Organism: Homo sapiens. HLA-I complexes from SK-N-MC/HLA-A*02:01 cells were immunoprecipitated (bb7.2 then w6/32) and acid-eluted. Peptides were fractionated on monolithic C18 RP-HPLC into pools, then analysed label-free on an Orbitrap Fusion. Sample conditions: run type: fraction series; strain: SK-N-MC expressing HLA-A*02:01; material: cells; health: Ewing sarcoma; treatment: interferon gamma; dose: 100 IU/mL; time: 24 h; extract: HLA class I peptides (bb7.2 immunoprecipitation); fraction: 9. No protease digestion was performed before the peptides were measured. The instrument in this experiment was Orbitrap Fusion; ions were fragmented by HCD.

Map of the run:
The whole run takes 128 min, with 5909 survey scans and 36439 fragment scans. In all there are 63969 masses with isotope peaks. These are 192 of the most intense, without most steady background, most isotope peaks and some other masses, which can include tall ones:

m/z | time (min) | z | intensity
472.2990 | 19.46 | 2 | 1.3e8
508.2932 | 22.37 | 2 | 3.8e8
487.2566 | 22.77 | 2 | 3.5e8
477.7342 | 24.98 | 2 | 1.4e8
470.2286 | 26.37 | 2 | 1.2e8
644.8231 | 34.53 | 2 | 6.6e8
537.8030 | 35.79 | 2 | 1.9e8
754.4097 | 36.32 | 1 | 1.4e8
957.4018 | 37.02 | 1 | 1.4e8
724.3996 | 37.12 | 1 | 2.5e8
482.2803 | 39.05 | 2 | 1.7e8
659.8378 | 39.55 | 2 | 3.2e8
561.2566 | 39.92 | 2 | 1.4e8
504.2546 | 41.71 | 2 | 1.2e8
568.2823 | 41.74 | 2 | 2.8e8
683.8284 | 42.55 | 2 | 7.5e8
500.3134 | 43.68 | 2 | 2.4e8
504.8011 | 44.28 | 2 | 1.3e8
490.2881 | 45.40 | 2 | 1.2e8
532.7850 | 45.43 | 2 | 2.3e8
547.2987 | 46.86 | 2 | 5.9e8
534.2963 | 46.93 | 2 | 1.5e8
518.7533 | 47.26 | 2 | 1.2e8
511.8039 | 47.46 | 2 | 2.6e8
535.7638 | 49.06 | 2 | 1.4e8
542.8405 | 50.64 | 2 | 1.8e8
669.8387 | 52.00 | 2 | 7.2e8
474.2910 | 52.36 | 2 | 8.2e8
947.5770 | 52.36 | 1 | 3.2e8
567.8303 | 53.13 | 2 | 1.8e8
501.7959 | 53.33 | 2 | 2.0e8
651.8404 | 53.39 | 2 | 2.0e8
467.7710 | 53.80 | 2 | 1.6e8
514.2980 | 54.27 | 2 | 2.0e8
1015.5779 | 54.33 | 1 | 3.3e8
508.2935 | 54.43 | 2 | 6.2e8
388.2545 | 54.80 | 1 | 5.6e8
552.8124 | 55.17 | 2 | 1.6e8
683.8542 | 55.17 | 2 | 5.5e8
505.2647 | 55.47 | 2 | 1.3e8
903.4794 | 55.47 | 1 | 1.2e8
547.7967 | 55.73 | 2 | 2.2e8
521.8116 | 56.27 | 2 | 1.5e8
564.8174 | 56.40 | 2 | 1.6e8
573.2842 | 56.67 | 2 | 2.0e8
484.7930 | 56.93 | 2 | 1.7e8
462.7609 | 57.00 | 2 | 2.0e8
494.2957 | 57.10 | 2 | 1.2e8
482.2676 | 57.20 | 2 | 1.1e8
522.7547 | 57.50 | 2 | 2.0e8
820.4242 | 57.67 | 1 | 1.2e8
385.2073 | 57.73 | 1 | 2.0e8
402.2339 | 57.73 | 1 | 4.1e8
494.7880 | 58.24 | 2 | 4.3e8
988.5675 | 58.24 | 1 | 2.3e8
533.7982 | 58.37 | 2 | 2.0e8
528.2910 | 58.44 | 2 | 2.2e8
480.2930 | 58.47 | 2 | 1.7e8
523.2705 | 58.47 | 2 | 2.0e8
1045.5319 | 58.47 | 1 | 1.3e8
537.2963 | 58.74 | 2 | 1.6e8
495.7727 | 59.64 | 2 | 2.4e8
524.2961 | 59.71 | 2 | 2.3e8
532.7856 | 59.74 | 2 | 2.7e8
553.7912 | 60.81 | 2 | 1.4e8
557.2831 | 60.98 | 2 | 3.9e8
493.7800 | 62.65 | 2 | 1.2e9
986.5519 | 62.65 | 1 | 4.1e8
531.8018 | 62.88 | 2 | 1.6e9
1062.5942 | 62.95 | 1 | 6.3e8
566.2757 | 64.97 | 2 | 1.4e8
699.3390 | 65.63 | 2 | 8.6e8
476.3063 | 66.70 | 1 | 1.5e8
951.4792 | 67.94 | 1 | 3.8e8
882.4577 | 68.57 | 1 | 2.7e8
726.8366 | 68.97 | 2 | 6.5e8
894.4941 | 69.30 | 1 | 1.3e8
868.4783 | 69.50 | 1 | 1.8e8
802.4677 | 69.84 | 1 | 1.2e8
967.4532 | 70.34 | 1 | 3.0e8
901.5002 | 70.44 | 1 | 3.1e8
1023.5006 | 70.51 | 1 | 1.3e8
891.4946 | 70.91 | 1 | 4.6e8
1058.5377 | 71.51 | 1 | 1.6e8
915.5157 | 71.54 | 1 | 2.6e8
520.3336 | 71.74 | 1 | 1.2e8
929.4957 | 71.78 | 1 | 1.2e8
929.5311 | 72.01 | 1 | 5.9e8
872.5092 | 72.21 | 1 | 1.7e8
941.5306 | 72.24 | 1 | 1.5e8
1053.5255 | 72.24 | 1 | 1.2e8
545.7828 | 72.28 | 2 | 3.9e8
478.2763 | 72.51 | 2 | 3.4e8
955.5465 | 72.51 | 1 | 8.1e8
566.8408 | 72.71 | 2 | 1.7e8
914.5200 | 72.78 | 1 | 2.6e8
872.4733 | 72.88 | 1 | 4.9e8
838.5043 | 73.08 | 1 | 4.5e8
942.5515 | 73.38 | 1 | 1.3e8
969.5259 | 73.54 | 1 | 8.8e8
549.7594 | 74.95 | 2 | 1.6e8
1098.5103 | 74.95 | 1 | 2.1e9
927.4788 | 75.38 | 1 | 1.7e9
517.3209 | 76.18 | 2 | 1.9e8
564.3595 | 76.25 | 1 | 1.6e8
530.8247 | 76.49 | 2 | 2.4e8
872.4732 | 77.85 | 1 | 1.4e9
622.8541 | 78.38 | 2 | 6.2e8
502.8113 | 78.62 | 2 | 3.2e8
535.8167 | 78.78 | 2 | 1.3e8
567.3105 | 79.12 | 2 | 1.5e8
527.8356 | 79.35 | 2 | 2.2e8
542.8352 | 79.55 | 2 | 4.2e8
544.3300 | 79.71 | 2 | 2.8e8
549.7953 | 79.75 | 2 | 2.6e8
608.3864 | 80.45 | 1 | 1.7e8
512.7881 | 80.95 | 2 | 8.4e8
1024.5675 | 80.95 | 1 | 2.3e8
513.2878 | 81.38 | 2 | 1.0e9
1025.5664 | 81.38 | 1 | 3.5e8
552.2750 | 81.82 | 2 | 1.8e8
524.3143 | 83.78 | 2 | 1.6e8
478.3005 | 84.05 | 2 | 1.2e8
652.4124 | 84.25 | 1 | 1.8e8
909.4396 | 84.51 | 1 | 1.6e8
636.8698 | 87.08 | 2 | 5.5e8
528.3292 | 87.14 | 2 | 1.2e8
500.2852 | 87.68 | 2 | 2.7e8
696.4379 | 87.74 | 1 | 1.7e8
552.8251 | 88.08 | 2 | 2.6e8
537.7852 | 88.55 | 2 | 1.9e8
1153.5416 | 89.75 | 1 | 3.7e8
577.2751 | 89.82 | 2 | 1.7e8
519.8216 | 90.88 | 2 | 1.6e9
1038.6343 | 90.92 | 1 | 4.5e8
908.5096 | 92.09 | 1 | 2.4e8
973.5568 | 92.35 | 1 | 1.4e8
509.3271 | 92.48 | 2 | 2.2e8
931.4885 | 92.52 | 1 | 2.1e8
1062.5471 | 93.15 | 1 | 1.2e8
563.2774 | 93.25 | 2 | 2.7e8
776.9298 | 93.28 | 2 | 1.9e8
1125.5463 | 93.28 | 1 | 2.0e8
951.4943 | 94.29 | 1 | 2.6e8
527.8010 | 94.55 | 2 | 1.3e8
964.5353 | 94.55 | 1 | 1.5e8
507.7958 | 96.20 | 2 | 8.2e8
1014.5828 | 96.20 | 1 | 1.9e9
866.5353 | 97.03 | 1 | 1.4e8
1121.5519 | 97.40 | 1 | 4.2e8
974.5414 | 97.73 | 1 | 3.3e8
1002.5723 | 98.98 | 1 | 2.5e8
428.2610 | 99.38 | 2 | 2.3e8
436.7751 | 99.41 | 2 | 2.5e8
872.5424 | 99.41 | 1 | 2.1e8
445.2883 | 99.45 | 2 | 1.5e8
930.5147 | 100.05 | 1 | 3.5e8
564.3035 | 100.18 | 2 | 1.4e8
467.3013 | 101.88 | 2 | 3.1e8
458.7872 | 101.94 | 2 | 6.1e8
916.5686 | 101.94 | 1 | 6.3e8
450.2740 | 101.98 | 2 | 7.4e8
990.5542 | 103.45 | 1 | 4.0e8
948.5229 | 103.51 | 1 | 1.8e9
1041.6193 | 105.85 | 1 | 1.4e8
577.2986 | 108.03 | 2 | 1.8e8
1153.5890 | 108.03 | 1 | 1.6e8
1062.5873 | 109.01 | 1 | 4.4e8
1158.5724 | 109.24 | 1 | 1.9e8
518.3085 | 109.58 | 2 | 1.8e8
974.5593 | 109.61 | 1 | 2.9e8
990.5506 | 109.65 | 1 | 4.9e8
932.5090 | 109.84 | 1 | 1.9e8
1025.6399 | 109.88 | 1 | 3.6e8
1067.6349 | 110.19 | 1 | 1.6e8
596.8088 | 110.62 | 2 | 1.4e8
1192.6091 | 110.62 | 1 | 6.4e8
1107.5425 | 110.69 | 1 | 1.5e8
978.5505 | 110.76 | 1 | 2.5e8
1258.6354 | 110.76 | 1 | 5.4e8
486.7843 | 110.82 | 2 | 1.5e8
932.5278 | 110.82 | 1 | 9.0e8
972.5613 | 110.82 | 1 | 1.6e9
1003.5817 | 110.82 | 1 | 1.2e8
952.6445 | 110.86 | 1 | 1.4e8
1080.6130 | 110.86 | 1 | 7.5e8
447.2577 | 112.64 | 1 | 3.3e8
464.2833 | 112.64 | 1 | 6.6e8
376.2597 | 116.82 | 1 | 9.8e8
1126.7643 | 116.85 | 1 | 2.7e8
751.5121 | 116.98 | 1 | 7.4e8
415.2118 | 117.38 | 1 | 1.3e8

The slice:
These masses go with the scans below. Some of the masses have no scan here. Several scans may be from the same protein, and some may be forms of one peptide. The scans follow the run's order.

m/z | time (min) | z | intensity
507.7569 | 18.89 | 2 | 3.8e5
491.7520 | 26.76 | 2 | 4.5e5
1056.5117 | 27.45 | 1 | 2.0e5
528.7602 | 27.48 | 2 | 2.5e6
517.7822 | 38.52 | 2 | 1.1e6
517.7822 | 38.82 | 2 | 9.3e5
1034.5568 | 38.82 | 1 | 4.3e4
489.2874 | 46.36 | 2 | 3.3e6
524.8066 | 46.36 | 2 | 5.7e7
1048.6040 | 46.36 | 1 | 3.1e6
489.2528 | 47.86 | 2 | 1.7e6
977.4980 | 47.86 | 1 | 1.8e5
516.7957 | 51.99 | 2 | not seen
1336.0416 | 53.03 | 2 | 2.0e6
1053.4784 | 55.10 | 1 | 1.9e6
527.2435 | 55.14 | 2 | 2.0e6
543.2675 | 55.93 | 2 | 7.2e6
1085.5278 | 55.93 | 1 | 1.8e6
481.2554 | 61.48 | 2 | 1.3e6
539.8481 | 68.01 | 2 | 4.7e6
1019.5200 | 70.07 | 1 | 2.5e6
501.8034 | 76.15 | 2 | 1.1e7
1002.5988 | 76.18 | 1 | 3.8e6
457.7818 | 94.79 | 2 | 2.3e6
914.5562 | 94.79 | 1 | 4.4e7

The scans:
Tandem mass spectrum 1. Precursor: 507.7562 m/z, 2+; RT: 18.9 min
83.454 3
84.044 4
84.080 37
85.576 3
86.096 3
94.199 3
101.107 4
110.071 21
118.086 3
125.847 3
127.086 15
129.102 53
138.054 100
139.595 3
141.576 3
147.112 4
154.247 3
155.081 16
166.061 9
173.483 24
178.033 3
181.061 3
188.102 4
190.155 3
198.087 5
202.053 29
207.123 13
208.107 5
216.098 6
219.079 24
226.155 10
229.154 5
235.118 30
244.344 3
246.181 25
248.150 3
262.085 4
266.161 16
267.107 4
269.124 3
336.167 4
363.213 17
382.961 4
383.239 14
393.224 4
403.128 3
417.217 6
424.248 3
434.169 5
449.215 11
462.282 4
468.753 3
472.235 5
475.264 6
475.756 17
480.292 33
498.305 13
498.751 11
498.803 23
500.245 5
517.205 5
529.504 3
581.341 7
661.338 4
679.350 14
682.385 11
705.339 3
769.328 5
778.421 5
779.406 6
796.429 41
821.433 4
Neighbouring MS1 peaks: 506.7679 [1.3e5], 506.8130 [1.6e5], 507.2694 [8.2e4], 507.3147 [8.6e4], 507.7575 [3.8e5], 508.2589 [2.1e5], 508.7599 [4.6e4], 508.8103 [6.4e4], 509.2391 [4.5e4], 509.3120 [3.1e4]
Leading candidate: AM[+15.9949]NTTPHKV, confident, 99%
From: Heterogeneous nuclear ribonucleoprotein A1-like 2 (HNRNPA1L2, Q32P51)
Fragment ions: 84.080 imm(K-NH3); 101.107 imm(K); 110.071 imm(H); 118.086 y1; 155.081 b2-CH4SO; 219.079 b2; 229.154 y2-NH3; 246.181 y2; 269.124 b3-CH4SO; 336.167 int TPH; 363.213 int PHK; 383.239 y3; 434.169 b4; 449.215 b8++; 462.282 y4-H2O; 472.235 y8++; 475.756 precursor-CH4SO++; 480.292 y4; 498.751 precursor-H2O++; 517.205 b5-H2O; 581.341 y5; 682.385 y6; 769.328 b7; 778.421 y7-H2O; 779.406 y7-NH3; 796.429 y7

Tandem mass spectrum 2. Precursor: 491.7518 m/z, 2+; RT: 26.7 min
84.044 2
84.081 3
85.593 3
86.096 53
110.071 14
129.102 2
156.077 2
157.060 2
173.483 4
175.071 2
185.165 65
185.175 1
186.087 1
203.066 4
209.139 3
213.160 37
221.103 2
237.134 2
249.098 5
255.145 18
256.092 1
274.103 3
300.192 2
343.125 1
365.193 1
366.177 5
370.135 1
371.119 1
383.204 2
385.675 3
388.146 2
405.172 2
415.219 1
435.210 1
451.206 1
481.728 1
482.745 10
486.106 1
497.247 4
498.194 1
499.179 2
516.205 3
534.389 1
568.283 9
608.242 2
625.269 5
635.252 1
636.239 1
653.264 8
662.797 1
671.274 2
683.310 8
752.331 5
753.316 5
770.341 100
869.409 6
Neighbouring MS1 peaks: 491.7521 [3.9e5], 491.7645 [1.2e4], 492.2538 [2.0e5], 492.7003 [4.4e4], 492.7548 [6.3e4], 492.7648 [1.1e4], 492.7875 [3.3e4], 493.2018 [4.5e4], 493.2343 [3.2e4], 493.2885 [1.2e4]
Leading candidate: LVSDANQHV, confident, 99%
From: Serine/threonine-protein phosphatase 2A 65 kDa regulatory subunit A alpha isoform (PPP2R1A, P30153)
Fragment ions: 84.044 imm(Q-NH3); 86.096 imm(L/I); 110.071 imm(H); 175.071 int SD-CO; 185.165 a2; 186.087 int AN; 203.066 int SD; 213.160 b2; 237.134 y2-H2O; 255.145 y2; 256.092 int SDA-H2O; 274.103 int SDA; 300.192 b3; 365.193 y3-H2O; 366.177 y3-NH3; 383.204 y3; 385.675 y7++; 388.146 int SDAN; 415.219 b4; 435.210 y8++; 451.206 int ANQH; 482.745 precursor-H2O++; 497.247 y4; 568.283 y5; 683.310 y6; 752.331 y7-H2O; 753.316 y7-NH3; 770.341 y7; 869.409 y8

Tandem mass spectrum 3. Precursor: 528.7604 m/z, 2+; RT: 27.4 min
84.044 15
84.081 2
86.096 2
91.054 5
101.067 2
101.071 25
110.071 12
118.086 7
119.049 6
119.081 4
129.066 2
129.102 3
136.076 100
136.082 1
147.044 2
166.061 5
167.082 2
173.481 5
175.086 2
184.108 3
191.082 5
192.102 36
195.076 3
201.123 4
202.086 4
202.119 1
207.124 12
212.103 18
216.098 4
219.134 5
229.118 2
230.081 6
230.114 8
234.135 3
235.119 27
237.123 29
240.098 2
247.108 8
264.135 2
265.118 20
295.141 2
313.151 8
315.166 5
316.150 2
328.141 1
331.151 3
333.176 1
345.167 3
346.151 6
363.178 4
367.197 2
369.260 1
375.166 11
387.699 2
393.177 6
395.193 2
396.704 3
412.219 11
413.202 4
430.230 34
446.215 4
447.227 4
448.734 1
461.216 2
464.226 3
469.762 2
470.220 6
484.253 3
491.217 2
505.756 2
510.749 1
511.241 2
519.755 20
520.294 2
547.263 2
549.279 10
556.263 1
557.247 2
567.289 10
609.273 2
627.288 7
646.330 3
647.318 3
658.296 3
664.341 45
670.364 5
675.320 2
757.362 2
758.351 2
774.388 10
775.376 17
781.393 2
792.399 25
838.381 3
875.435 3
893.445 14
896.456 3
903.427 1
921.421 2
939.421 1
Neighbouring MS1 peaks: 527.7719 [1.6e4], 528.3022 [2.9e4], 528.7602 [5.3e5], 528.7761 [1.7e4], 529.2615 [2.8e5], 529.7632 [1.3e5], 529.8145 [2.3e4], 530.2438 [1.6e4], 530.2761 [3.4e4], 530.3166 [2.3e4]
Leading candidate: YTQPHPNTV, confident, 99%
From: Stathmin-3 (STMN3, Q9NZ72)
Fragment ions: 84.044 imm(Q-NH3); 101.071 imm(Q); 110.071 imm(H); 118.086 y1; 136.076 imm(Y); 184.108 int PN-CO; 201.123 y2-H2O; 202.119 int TQ-CO; 207.124 int PH-CO; 212.103 int PN; 216.098 int NT; 219.134 y2; 230.114 int TQ; 235.119 int PH; 237.123 a2; 247.108 b2-H2O; 265.118 b2; 295.141 int PNT-H2O; 313.151 int PNT; 315.166 y3-H2O; 316.150 y3-NH3; 333.176 y3; 363.178 int QPH; 375.166 b3-H2O; 387.699 y7-H2O++; 393.177 b3; 396.704 y7++; 412.219 y4-H2O; 413.202 y4-NH3; 430.230 y4; 446.215 int PHPN; 447.227 y8++; 461.216 b8-H2O++; 464.226 int TQPH; 470.220 b8++; 519.755 precursor-H2O++; 547.263 int PHPNT; 549.279 y5-H2O; 567.289 y5; 609.273 b5-H2O; 627.288 b5; 646.330 y6-H2O; 647.318 y6-NH3; 664.341 y6; 774.388 y7-H2O; 775.376 y7-NH3; 792.399 y7; 838.381 b7; 875.435 y8-H2O; 893.445 y8; 921.421 b8-H2O

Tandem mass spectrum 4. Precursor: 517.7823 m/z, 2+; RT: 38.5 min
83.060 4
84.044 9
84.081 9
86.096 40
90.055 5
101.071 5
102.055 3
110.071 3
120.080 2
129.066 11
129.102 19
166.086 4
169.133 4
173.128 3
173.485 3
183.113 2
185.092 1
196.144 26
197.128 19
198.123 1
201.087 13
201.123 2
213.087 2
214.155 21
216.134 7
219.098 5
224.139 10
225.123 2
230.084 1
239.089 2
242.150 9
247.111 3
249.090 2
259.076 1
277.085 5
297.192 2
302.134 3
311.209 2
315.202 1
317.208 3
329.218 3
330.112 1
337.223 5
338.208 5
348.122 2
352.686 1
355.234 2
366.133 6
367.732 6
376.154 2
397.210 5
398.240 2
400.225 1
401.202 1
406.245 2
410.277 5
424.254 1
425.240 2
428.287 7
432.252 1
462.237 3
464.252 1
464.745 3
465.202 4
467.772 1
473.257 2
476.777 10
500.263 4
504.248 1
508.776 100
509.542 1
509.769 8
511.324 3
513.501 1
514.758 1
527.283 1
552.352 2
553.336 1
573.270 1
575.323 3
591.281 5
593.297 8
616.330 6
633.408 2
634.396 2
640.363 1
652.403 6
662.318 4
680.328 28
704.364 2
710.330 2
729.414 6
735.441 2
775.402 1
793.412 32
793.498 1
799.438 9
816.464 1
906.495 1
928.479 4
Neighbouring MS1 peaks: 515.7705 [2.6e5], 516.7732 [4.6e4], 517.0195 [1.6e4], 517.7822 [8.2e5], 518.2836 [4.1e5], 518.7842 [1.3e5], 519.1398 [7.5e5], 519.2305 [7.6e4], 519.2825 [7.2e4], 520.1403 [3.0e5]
Leading candidate: QILSKVM[+15.9949]EA, confident, 99%
From: Small subunit processome component 20 homolog (UTP20, O75691)
Fragment ions: 84.044 imm(E-H2O); 84.081 imm(K-NH3); 86.096 imm(L/I); 90.055 y1; 101.071 a1; 102.055 imm(E); 173.128 int LS-CO; 183.113 int LS-H2O; 198.123 int SK-H2O; 201.087 y2-H2O; 201.123 int LS; 214.155 a2; 216.134 int SK; 219.098 y2; 224.139 b2-H2O; 225.123 b2-NH3; 242.150 b2; 247.111 int VM[+15.9949]; 249.090 int M[+15.9949]E-CO; 259.076 int M[+15.9949]E-H2O; 277.085 int M[+15.9949]E; 297.192 int SKV-H2O; 302.134 y3-CH4SO; 311.209 int LSK-H2O; 315.202 int SKV; 329.218 int LSK; 337.223 b3-H2O; 338.208 b3-NH3; 348.122 y3-H2O; 355.234 b3; 366.133 y3; 376.154 int VM[+15.9949]E; 397.210 y7++; 400.225 b7-NH3++; 401.202 y4-CH4SO; 424.254 b4-H2O; 425.240 b4-NH3; 428.287 int LSKV; 462.237 int SKVM[+15.9949]; 464.252 b8-H2O++; 464.745 b8-NH3++; 465.202 y4; 473.257 b8++; 504.248 int KVM[+15.9949]E; 508.776 precursor-H2O++; 552.352 b5-H2O; 553.336 b5-NH3; 593.297 y5; 616.330 y6-CH4SO; 652.403 b6-NH3; 662.318 y6-H2O; 680.328 y6; 729.414 y7-CH4SO; 775.402 y7-H2O; 793.412 y7; 799.438 b7-NH3; 816.464 b7; 906.495 y8; 928.479 b8-NH3

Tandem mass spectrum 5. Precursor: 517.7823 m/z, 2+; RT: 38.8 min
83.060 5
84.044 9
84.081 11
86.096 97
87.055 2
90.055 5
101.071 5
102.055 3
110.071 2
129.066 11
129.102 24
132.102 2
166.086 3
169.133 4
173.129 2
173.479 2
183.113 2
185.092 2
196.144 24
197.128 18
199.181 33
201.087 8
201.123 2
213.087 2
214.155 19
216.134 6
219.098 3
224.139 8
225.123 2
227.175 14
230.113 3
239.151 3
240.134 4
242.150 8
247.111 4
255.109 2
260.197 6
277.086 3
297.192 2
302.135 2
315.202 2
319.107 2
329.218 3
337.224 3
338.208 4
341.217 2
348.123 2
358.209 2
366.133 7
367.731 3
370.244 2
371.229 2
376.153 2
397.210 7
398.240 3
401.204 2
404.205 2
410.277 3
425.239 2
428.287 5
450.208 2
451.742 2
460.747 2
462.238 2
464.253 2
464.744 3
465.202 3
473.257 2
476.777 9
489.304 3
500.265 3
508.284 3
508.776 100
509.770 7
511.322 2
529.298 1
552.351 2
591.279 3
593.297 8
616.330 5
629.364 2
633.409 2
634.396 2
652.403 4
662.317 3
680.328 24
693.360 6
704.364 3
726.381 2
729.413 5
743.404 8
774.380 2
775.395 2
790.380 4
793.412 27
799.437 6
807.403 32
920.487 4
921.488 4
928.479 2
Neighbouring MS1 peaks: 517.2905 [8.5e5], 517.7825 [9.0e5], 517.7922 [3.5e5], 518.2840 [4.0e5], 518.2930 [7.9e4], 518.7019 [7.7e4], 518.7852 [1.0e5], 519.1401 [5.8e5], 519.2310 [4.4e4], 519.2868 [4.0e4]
Same precursor as scan 4 and at about the same time. Shared peaks include scan 4's y1, y2, y3, y4, y5, y6, y7 and y7++.
Leading candidate: QILSKVM[+15.9949]EA, confident, 99%
From: Small subunit processome component 20 homolog (UTP20, O75691)
Fragment ions: 84.044 imm(E-H2O); 84.081 imm(K-NH3); 86.096 imm(L/I); 90.055 y1; 101.071 a1; 102.055 imm(E); 173.129 int LS-CO; 183.113 int LS-H2O; 201.087 y2-H2O; 201.123 int LS; 214.155 a2; 216.134 int SK; 219.098 y2; 224.139 b2-H2O; 225.123 b2-NH3; 242.150 b2; 247.111 int VM[+15.9949]; 277.086 int M[+15.9949]E; 297.192 int SKV-H2O; 302.135 y3-CH4SO; 315.202 int SKV; 329.218 int LSK; 337.224 b3-H2O; 338.208 b3-NH3; 348.123 y3-H2O; 366.133 y3; 376.153 int VM[+15.9949]E; 397.210 y7++; 401.204 y4-CH4SO; 425.239 b4-NH3; 428.287 int LSKV; 462.238 int SKVM[+15.9949]; 464.253 b8-H2O++; 464.744 b8-NH3++; 465.202 y4; 473.257 b8++; 508.776 precursor-H2O++; 529.298 y5-CH4SO; 552.351 b5-H2O; 593.297 y5; 616.330 y6-CH4SO; 652.403 b6-NH3; 662.317 y6-H2O; 680.328 y6; 729.413 y7-CH4SO; 775.395 y7-H2O; 793.412 y7; 799.437 b7-NH3; 928.479 b8-NH3
Likely interfering peptide: LLNGM[+15.9949]TQKL/2 at m/z 517.29, with 132.102 y1; 227.175 b2; 260.197 y2; 341.217 b3; 398.240 b4; 489.304 y4; 693.360 y6; 774.380 b7; 807.403 y7; 920.487 y8

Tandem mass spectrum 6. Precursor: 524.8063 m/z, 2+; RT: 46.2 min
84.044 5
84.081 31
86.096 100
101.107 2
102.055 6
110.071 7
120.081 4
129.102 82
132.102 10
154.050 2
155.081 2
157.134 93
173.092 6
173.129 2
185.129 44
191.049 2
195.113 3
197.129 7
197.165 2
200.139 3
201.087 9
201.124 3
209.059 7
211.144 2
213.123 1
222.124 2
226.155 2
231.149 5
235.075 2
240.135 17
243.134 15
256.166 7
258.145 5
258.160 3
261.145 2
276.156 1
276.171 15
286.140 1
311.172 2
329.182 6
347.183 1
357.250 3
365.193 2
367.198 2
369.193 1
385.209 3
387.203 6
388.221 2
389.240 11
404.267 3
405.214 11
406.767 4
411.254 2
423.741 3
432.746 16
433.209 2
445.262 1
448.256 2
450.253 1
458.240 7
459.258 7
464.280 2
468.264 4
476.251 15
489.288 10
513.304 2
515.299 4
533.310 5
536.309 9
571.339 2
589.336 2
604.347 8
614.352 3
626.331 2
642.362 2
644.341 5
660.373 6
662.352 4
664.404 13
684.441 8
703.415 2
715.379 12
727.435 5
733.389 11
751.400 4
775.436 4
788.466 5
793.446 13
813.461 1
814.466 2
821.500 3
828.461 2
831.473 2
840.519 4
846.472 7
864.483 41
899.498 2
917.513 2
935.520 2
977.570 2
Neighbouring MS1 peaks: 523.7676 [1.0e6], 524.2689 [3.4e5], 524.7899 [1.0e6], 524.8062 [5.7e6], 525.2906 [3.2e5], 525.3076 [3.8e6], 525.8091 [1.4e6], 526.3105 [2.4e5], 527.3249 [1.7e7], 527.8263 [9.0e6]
Leading candidate: ALAEKFKEL, confident, 99%
From: Ribosomal RNA processing protein 36 homolog (RRP36, Q96EU6)
Fragment ions: 84.044 imm(E-H2O); 84.081 imm(K-NH3); 86.096 imm(L/I); 101.107 imm(K); 102.055 imm(E); 120.081 imm(F); 132.102 y1; 157.134 a2; 173.092 int AE-CO; 185.129 b2; 201.087 int AE; 240.135 int EK-H2O; 243.134 y2-H2O; 256.166 b3; 258.145 int EK; 261.145 y2; 276.171 int KF; 311.172 int AEK-H2O; 329.182 int AEK; 367.198 b4-H2O; 385.209 b4; 387.203 int EKF-H2O; 388.221 y6-H2O++; 389.240 y3; 404.267 int KFK; 405.214 int EKF; 423.741 y7-H2O++; 432.746 y7++; 450.253 b8-H2O++; 459.258 b8++; 476.251 int AEKF; 489.288 y8++; 513.304 b5; 533.310 int EKFK; 536.309 y4; 642.362 b6-H2O; 660.373 b6; 664.404 y5; 775.436 y6-H2O; 788.466 b7; 793.446 y6; 846.472 y7-H2O; 864.483 y7; 899.498 b8-H2O; 917.513 b8; 977.570 y8

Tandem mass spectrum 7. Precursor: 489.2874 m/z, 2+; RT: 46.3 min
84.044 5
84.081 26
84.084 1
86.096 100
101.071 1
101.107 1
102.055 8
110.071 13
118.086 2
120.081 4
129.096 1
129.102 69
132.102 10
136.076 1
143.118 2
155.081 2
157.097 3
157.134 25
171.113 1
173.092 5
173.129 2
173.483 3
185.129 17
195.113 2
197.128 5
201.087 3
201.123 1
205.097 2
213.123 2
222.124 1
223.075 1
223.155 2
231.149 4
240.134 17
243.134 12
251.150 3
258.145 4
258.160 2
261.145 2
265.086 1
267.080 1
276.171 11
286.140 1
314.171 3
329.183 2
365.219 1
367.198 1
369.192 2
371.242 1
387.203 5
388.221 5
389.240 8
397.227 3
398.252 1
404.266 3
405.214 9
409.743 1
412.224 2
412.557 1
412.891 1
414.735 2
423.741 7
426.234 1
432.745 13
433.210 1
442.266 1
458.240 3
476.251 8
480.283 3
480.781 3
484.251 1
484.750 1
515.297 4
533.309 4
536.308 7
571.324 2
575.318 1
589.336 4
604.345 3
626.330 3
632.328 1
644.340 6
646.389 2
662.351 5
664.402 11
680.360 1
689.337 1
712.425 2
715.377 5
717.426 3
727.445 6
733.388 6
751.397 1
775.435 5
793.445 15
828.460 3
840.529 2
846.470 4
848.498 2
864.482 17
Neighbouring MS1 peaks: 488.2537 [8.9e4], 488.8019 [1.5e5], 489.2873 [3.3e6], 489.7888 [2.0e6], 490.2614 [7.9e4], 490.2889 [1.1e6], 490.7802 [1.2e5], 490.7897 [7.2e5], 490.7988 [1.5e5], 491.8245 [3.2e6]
Relative to scan 6, the neutral mass is about 71.04 Da lighter. Recurring here: scan 6's y1, y2, y3, y4, y5, y6, y7 and y7++. Moved by the same mass: that scan's b3 to 185.129 (b2 here), b4 to 314.171 (b3 here), b5 to 442.266 (b4 here), b6 to 589.336 (b5 here), b7 to 717.426 (b6 here).
Leading candidate: LAEKFKEL, confident, 99%
From: Ribosomal RNA processing protein 36 homolog (RRP36, Q96EU6)
Fragment ions: 84.044 imm(E-H2O); 84.081 imm(K-NH3); 86.096 imm(L/I); 101.107 imm(K); 102.055 imm(E); 120.081 imm(F); 132.102 y1; 157.134 a2; 173.092 int AE-CO; 185.129 b2; 201.087 int AE; 213.123 b4-NH3++; 240.134 int EK-H2O; 243.134 y2-H2O; 258.145 int EK; 261.145 y2; 276.171 int KF; 314.171 b3; 329.183 int AEK; 387.203 int EKF-H2O; 388.221 y6-H2O++; 389.240 y3; 397.227 y6++; 404.266 int KFK; 405.214 int EKF; 414.735 b7-H2O++; 423.741 b7++; 432.745 y7++; 442.266 b4; 476.251 int AEKF; 480.283 precursor-H2O++; 480.781 precursor-H2O++ isotope; 533.309 int EKFK; 536.308 y4; 571.324 b5-H2O; 589.336 b5; 646.389 y5-H2O; 664.402 y5; 717.426 b6; 775.435 y6-H2O; 793.445 y6; 828.460 b7-H2O; 846.470 b7; 864.482 y7

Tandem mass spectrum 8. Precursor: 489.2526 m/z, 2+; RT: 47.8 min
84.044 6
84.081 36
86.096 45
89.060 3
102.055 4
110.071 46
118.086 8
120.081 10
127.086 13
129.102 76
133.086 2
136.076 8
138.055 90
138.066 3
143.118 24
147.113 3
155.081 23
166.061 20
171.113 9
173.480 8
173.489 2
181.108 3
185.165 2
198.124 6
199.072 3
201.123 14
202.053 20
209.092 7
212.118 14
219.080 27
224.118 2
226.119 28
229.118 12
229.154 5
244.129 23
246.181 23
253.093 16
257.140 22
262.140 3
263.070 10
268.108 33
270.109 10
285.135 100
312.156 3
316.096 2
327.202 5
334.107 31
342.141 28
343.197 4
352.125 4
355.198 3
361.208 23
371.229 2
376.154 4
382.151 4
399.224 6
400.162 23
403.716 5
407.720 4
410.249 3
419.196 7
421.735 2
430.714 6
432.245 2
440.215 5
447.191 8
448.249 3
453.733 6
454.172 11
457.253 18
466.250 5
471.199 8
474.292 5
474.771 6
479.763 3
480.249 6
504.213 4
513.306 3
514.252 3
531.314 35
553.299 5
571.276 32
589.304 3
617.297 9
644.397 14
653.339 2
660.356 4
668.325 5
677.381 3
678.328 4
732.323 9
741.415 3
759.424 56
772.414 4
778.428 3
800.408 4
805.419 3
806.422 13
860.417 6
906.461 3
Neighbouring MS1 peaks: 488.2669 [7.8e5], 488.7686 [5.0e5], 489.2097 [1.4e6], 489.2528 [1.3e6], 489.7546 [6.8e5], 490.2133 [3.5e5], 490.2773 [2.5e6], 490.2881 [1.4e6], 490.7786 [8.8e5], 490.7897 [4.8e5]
Leading candidate: AM[+15.9949]DLGIDKV, confident, 99%
From: Small subunit processome component 20 homolog (UTP20, O75691)
Fragment ions: 84.081 imm(K-NH3); 86.096 imm(L/I); 118.086 y1; 155.081 b2-CH4SO; 219.080 b2; 229.154 y2-NH3; 246.181 y2; 270.109 b3-CH4SO; 316.096 b3-H2O; 334.107 b3; 343.197 y3-H2O; 361.208 y3; 376.154 int M[+15.9949]DL; 399.224 int DLGI; 419.196 a4; 421.735 y8-CH4SO++; 430.714 b8++; 440.215 b5-CH4SO; 447.191 b4; 453.733 y8++; 457.253 precursor-CH4SO++; 474.292 y4; 480.249 precursor-H2O++; 504.213 b5; 513.306 y5-H2O; 531.314 y5; 553.299 b6-CH4SO; 589.304 a6; 617.297 b6; 644.397 y6; 668.325 b7-CH4SO; 732.323 b7; 741.415 y7-H2O; 759.424 y7; 860.417 b8; 906.461 y8

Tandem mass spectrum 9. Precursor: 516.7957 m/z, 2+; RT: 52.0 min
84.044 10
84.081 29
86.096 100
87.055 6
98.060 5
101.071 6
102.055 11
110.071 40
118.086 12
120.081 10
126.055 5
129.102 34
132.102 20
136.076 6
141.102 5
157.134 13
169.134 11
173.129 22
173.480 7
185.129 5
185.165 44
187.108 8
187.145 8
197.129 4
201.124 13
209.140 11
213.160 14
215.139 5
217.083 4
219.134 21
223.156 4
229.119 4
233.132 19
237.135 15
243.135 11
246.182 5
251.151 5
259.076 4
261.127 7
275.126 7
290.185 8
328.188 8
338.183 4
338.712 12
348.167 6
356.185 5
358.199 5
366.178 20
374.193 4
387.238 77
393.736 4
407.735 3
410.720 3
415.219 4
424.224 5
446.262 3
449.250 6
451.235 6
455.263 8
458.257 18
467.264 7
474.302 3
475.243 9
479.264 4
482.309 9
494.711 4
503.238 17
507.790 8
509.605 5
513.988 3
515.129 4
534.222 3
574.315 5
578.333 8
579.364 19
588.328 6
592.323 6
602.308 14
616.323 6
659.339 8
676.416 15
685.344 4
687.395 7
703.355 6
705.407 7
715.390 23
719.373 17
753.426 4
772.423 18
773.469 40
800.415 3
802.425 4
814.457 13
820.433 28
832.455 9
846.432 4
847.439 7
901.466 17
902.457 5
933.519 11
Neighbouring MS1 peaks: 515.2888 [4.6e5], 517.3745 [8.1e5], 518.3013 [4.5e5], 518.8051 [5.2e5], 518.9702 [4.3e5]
Leading candidate: VLDLHHVTV, confident, 99%
From: Zinc finger and BTB domain-containing protein 44 (ZBTB44, Q8NCP5)
Fragment ions: 86.096 imm(L/I); 110.071 imm(H); 118.086 y1; 185.165 a2; 201.124 y2-H2O; 213.160 b2; 219.134 y2; 328.188 b3; 338.183 int HVT; 358.199 b6++; 366.178 int DLH; 374.193 int HHV; 407.735 b7++; 410.720 y7++; 449.250 b8-H2O++; 455.263 y4; 458.257 b8++; 467.264 y8++; 475.243 int HHVT; 479.264 int LDLH; 503.238 int DLHH; 507.790 precursor-H2O++; 574.315 y5-H2O; 578.333 b5; 592.323 y5; 687.395 y6-H2O; 705.407 y6; 715.390 b6; 802.425 y7-H2O; 814.457 b7; 820.433 y7; 933.519 y8

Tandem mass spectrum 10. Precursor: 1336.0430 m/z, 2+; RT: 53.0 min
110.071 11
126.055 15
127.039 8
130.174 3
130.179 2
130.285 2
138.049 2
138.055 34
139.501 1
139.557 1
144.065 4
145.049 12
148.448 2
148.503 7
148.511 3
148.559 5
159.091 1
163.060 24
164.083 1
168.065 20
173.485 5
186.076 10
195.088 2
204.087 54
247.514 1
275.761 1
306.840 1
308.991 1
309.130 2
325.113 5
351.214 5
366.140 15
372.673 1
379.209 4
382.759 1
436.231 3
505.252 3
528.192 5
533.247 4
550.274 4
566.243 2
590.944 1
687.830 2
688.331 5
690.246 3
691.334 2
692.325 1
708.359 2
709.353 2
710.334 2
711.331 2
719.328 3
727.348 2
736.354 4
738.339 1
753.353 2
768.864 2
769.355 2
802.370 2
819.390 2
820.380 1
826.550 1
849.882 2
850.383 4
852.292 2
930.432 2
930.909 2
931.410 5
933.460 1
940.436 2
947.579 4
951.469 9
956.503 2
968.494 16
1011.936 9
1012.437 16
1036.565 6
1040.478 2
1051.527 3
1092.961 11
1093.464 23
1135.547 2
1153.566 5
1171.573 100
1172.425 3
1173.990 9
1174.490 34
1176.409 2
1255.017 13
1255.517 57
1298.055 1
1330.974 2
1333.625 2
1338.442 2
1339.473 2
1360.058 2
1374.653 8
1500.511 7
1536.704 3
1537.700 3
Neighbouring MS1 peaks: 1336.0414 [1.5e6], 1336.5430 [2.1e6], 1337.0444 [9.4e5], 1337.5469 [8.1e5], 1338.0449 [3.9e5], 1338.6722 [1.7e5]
Leading candidate: not identified

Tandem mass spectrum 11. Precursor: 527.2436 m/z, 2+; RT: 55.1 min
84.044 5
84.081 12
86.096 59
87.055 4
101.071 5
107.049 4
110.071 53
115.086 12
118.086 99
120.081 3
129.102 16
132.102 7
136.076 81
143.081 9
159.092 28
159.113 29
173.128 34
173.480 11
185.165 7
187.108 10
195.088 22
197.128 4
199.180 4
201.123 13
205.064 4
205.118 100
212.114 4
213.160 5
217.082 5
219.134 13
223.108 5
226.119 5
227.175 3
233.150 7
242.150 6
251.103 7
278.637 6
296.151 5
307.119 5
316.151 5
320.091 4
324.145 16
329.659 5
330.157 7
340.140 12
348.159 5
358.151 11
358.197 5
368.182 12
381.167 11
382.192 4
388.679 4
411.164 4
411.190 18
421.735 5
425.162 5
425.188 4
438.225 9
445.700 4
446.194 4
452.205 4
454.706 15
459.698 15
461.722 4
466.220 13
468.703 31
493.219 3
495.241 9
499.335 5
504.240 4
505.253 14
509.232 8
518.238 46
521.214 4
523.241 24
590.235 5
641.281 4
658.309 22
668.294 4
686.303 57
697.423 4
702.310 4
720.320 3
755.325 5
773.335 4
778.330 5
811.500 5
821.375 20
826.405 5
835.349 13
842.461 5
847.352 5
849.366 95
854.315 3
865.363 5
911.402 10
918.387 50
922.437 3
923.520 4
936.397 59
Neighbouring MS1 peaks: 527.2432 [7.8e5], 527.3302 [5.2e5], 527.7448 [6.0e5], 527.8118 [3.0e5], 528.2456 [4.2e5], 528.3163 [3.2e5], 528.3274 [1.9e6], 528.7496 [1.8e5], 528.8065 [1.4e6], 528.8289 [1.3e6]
Leading candidate: AAWHGYYSV, confident, 99%
From: Death-associated protein kinase 1 (DAPK1, P53355)
Fragment ions: 110.071 imm(H); 115.086 a2; 118.086 y1; 136.076 imm(Y); 143.081 b2; 159.092 imm(W); 187.108 y2-H2O; 195.088 int HG; 205.118 y2; 223.108 int YS-CO; 251.103 int YS; 296.151 int WH-CO; 324.145 int WH; 358.151 int HGY; 368.182 y3; 381.167 int WHG; 425.188 b7++; 438.225 a4; 452.205 int AWHG; 459.698 b8-H2O++; 466.220 b4; 468.703 b8++; 518.238 precursor-H2O++; 521.214 int HGYY; 523.241 b5; 658.309 a6; 668.294 b6-H2O; 686.303 b6; 821.375 a7; 849.366 b7; 911.402 y7; 918.387 b8-H2O; 936.397 b8

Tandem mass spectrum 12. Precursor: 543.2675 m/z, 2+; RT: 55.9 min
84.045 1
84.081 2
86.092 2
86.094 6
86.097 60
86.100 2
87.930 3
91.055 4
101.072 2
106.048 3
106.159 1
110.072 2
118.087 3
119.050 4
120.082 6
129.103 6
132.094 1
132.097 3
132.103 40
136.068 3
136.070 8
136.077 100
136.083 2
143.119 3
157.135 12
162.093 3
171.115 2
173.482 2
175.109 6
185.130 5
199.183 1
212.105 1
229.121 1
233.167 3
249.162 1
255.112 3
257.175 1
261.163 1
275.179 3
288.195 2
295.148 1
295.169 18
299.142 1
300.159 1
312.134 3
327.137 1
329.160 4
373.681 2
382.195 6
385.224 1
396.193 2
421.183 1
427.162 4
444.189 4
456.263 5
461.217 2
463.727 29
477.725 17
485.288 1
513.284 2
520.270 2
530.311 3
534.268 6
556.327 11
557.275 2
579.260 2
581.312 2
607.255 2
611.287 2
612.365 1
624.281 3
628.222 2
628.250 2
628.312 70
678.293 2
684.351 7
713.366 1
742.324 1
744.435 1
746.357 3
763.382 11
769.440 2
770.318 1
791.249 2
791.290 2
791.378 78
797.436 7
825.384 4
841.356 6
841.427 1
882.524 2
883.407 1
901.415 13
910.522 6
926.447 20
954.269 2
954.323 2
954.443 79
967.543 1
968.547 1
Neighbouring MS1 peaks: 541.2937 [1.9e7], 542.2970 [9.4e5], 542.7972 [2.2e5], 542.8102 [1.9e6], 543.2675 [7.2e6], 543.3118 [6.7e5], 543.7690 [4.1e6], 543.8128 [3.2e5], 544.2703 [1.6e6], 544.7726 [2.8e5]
Leading candidate: AIDRGDYYL, confident, 99%
From: Protein-L-isoaspartate O-methyltransferase domain-containing protein 1 (PCMTD1, Q96MG8)
Fragment ions: 86.097 imm(L/I); 132.103 y1; 136.077 imm(Y); 157.135 a2; 185.130 b2; 229.121 int ID; 295.169 y2; 299.142 int YY-CO; 300.159 b3; 327.137 int YY; 329.160 int DRG; 385.224 int IDR; 396.193 b7++; 444.189 int DRGD; 456.263 b4; 477.725 b8++; 485.288 a5; 513.284 b5; 534.268 precursor-H2O++; 611.287 b6-NH3; 628.312 b6; 763.382 a7; 791.378 b7; 883.407 y7-H2O; 901.415 y7; 926.447 a8; 954.443 b8

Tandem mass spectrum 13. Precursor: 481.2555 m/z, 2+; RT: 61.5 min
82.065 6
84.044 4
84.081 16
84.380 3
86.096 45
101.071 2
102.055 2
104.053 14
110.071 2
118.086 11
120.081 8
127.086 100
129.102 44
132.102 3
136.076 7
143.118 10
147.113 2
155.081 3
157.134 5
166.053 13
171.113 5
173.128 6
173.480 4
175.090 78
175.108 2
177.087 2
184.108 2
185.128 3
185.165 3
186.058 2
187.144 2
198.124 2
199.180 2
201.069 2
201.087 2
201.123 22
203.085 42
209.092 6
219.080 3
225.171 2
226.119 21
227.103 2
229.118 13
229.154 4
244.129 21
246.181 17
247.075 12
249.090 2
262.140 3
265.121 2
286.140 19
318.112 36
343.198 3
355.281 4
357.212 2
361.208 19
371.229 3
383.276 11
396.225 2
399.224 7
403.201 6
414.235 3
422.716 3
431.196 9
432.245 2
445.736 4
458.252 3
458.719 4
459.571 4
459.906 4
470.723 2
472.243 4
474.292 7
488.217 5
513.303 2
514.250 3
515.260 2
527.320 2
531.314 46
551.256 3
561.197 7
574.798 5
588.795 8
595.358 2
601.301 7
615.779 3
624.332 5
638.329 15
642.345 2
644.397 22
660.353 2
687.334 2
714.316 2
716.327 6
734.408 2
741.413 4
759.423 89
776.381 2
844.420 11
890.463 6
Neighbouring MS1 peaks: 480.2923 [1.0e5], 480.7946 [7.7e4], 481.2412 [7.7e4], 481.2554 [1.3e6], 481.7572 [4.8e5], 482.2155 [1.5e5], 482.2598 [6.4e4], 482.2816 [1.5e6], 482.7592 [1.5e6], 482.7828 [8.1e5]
Compared with scan 8, this peptide measures about 15.99 Da lighter. Recurring here: that scan's y1, y2, y3, y4, y5, y6 and y7. Moved by the same mass: that scan's b2 to 203.085, b3 to 318.112, b4 to 431.196, b5 to 488.217, b6 to 601.301.
Leading candidate: AMDLGIDKV, confident, 99%
From: Small subunit processome component 20 homolog (UTP20, O75691)
Fragment ions: 84.081 imm(K-NH3); 86.096 imm(L/I); 104.053 imm(M); 118.086 y1; 143.118 int LG-CO; 171.113 int LG; 175.090 a2; 201.123 int DL-CO; 203.085 b2; 219.080 int MD-CO; 229.118 int DL; 229.154 y2-NH3; 244.129 int DK; 246.181 y2; 247.075 int MD; 286.140 int DLG; 318.112 b3; 343.198 y3-H2O; 357.212 int IDK; 361.208 y3; 399.224 int DLGI; 403.201 a4; 414.235 int GIDK; 422.716 b8++; 431.196 b4; 445.736 y8++; 474.292 y4; 488.217 b5; 513.303 y5-H2O; 531.314 y5; 601.301 b6; 644.397 y6; 716.327 b7; 741.413 y7-H2O; 759.423 y7; 844.420 b8; 890.463 y8

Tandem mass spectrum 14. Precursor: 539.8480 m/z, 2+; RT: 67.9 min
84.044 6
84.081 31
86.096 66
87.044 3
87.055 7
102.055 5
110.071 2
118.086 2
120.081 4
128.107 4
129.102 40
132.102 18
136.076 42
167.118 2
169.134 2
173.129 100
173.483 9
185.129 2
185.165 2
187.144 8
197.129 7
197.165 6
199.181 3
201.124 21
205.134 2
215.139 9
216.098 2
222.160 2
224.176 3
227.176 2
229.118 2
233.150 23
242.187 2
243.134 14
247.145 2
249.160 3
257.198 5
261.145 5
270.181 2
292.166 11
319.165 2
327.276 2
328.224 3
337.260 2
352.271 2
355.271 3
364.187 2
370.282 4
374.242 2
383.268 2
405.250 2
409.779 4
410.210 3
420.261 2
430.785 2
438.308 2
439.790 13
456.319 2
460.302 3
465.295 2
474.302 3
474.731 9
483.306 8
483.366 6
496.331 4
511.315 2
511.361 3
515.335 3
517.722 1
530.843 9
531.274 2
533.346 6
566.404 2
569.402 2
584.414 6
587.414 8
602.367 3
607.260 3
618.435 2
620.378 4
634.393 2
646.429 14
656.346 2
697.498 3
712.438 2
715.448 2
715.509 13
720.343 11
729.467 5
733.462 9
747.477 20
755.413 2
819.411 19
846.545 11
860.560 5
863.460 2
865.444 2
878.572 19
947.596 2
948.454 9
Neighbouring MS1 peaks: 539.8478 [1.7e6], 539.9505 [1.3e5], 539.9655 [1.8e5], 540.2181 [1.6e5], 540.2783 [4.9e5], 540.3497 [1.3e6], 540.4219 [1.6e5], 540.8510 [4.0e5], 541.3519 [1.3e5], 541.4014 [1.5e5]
Leading candidate: SLYKKLLTL, confident, 99%
From: Cytochrome b-245 chaperone 1 (CYBC1, Q9BQA9)
Fragment ions: 84.081 imm(K-NH3); 86.096 imm(L/I); 132.102 y1; 136.076 imm(Y); 173.129 a2; 199.181 int LL-CO; 201.124 b2; 215.139 y2-H2O; 227.176 int LL; 233.150 y2; 242.187 int KL; 257.198 int KK; 292.166 int YK; 328.224 y3-H2O; 355.271 int KLL; 364.187 b3; 370.282 int KKL; 405.250 int LYK; 420.261 int YKK; 430.785 y7-H2O++; 439.790 y7++; 456.319 int KLLT; 465.295 b8-H2O++; 474.302 b8++; 483.366 int KKLL; 496.331 y8++; 530.843 precursor-H2O++; 533.346 int LYKK; 569.402 y5-H2O; 587.414 y5; 602.367 b5-H2O; 620.378 b5; 697.498 y6-H2O; 715.448 b6-H2O; 715.509 y6; 733.462 b6; 846.545 b7; 860.560 y7-H2O; 878.572 y7; 947.596 b8
Likely interfering peptide: KM[+15.9949]AEMLVEL/2 at m/z 540.28, with 261.145 y2; 607.260 b5; 720.343 b6; 819.411 b7; 948.454 b8

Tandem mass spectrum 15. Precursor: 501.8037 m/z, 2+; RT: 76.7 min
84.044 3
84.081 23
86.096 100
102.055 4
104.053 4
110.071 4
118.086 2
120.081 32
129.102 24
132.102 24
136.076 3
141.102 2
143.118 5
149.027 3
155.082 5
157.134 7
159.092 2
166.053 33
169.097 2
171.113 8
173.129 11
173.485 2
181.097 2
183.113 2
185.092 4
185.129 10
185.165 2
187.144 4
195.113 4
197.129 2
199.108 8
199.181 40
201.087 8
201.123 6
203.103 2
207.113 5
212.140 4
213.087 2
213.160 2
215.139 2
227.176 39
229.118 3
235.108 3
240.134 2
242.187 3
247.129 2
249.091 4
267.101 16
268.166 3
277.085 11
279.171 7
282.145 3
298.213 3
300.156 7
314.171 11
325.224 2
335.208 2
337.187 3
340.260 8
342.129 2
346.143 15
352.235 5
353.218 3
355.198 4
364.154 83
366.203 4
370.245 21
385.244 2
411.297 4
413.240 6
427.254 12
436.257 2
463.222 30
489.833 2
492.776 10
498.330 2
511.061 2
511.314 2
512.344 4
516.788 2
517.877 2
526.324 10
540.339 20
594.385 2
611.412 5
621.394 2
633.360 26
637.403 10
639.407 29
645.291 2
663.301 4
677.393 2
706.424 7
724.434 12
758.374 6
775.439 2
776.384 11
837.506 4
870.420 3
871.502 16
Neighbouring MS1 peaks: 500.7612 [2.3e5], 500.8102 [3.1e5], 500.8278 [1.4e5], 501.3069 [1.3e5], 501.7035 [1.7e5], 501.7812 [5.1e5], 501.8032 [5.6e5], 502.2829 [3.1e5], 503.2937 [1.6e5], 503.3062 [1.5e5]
Leading candidate: KLQPGLSFL, confident, 99%
From: Protein-L-isoaspartate O-methyltransferase domain-containing protein 1 (PCMTD1, Q96MG8)
Fragment ions: 84.044 imm(Q-NH3); 84.081 imm(K-NH3); 86.096 imm(L/I); 120.081 imm(F); 132.102 y1; 242.187 b2; 268.166 int PGL; 279.171 y2; 352.235 b3-H2O; 353.218 b3-NH3; 355.198 int PGLS; 366.203 y3; 370.245 b3; 427.254 b8-H2O++; 436.257 b8++; 633.360 y6; 637.403 b6; 706.424 b7-H2O; 724.434 b7; 871.502 b8
Likely interfering peptide: ILLAEVPTM[+15.9949]/2 at m/z 501.78, with 166.053 y1; 227.176 b2; 267.101 y2; 340.260 b3; 364.154 y3; 411.297 b4; 463.222 y4; 540.339 b5; 639.407 b6; 663.301 y6; 776.384 y7; 837.506 b8

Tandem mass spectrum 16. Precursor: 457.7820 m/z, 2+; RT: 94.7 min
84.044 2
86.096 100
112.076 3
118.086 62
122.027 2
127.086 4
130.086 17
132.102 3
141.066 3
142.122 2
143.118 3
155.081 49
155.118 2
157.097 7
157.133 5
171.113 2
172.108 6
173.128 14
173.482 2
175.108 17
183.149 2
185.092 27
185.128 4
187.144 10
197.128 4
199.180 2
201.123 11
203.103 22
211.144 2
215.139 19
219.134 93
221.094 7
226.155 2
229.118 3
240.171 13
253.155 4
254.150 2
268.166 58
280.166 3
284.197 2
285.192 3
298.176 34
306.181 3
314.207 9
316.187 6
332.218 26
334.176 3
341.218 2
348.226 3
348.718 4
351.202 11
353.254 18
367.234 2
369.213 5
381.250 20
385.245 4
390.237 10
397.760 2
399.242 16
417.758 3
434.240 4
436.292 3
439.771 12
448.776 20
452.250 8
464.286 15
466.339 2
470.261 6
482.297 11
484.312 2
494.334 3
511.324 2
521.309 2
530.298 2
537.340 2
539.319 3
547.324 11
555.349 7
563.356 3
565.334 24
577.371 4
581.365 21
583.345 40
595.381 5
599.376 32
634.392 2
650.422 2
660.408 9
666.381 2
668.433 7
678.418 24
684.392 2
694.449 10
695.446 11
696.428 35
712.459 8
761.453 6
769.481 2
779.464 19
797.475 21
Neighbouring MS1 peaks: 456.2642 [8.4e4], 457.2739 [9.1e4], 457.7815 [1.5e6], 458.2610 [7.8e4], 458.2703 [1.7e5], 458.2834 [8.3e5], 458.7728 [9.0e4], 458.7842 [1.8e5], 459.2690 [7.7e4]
Leading candidate: TTLPGLLTV, confident, 99%
From: Death-associated protein kinase 1 (DAPK1, P53355)
Fragment ions: 86.096 imm(L/I); 118.086 y1; 127.086 int PG-CO; 143.118 int GL-CO; 155.081 int PG; 171.113 int GL; 175.108 a2; 183.149 int LP-CO; 185.092 b2-H2O; 187.144 int TL-CO; 197.128 int TL-H2O; 201.123 y2-H2O; 203.103 b2; 211.144 int LP; 215.139 int TL; 219.134 y2; 268.166 int LPG; 284.197 int GLL; 298.176 b3-H2O; 314.207 y3-H2O; 316.187 b3; 332.218 y3; 369.213 int TLPG; 381.250 int LPGL; 385.245 int GLLT; 448.776 precursor-H2O++; 452.250 b5-H2O; 470.261 b5; 482.297 int PGLLT; 484.312 y5-H2O; 555.349 a6; 565.334 b6-H2O; 581.365 y6-H2O; 583.345 b6; 599.376 y6; 668.433 a7; 678.418 b7-H2O; 694.449 y7-H2O; 696.428 b7; 712.459 y7; 769.481 a8; 779.464 b8-H2O; 797.475 b8

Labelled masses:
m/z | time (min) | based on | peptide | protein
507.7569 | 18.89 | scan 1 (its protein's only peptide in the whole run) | AM[+15.9949]NTTPHKV | HNRNPA1L2 (rests on one peptide)
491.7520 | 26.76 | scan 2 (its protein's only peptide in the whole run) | LVSDANQHV | PPP2R1A (rests on one peptide)
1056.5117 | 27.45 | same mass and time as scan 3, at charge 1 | YTQPHPNTV | STMN3
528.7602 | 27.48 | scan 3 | YTQPHPNTV | STMN3
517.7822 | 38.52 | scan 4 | QILSKVM[+15.9949]EA | UTP20
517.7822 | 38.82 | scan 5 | QILSKVM[+15.9949]EA | UTP20
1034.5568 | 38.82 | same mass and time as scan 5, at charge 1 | QILSKVM[+15.9949]EA | UTP20
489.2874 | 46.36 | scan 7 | LAEKFKEL | RRP36
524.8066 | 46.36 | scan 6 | ALAEKFKEL | RRP36
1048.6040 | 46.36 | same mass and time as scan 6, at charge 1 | ALAEKFKEL | RRP36
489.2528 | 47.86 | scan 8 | AM[+15.9949]DLGIDKV | UTP20
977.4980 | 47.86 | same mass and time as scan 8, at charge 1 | AM[+15.9949]DLGIDKV | UTP20
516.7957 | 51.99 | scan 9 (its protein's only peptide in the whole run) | VLDLHHVTV | ZBTB44 (rests on one peptide)
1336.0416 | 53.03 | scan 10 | no label | -
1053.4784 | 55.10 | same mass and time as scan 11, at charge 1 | AAWHGYYSV | DAPK1
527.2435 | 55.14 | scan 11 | AAWHGYYSV | DAPK1
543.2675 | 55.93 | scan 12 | AIDRGDYYL | PCMTD1
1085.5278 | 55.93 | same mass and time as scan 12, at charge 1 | AIDRGDYYL | PCMTD1
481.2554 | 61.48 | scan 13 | AMDLGIDKV | UTP20
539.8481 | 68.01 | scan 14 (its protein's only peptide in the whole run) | SLYKKLLTL | CYBC1 (rests on one peptide)
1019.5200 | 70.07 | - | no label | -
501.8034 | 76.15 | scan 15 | KLQPGLSFL | PCMTD1
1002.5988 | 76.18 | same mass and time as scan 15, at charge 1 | KLQPGLSFL | PCMTD1
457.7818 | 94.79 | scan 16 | TTLPGLLTV | DAPK1
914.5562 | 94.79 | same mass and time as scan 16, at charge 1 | TTLPGLLTV | DAPK1

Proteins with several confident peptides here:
- Scans 4, 5, 8 and 13: 2 peptides of Small subunit processome component 20 homolog (UTP20, O75691). These scans cover residues 1948-1956 and 2655-2663 of its 2785 residues.
- Scans 6 and 7: 2 peptides of Ribosomal RNA processing protein 36 homolog (RRP36, Q96EU6). These scans cover residues 221-229 of its 259 residues.
- Scans 11 and 16: 2 peptides of Death-associated protein kinase 1 (DAPK1, P53355). These scans cover residues 485-493 and 1225-1233 of its 1430 residues.
- Scans 12 and 15: 2 peptides of Protein-L-isoaspartate O-methyltransferase domain-containing protein 1 (PCMTD1, Q96MG8). These scans cover residues 35-43 and 77-85 of its 357 residues.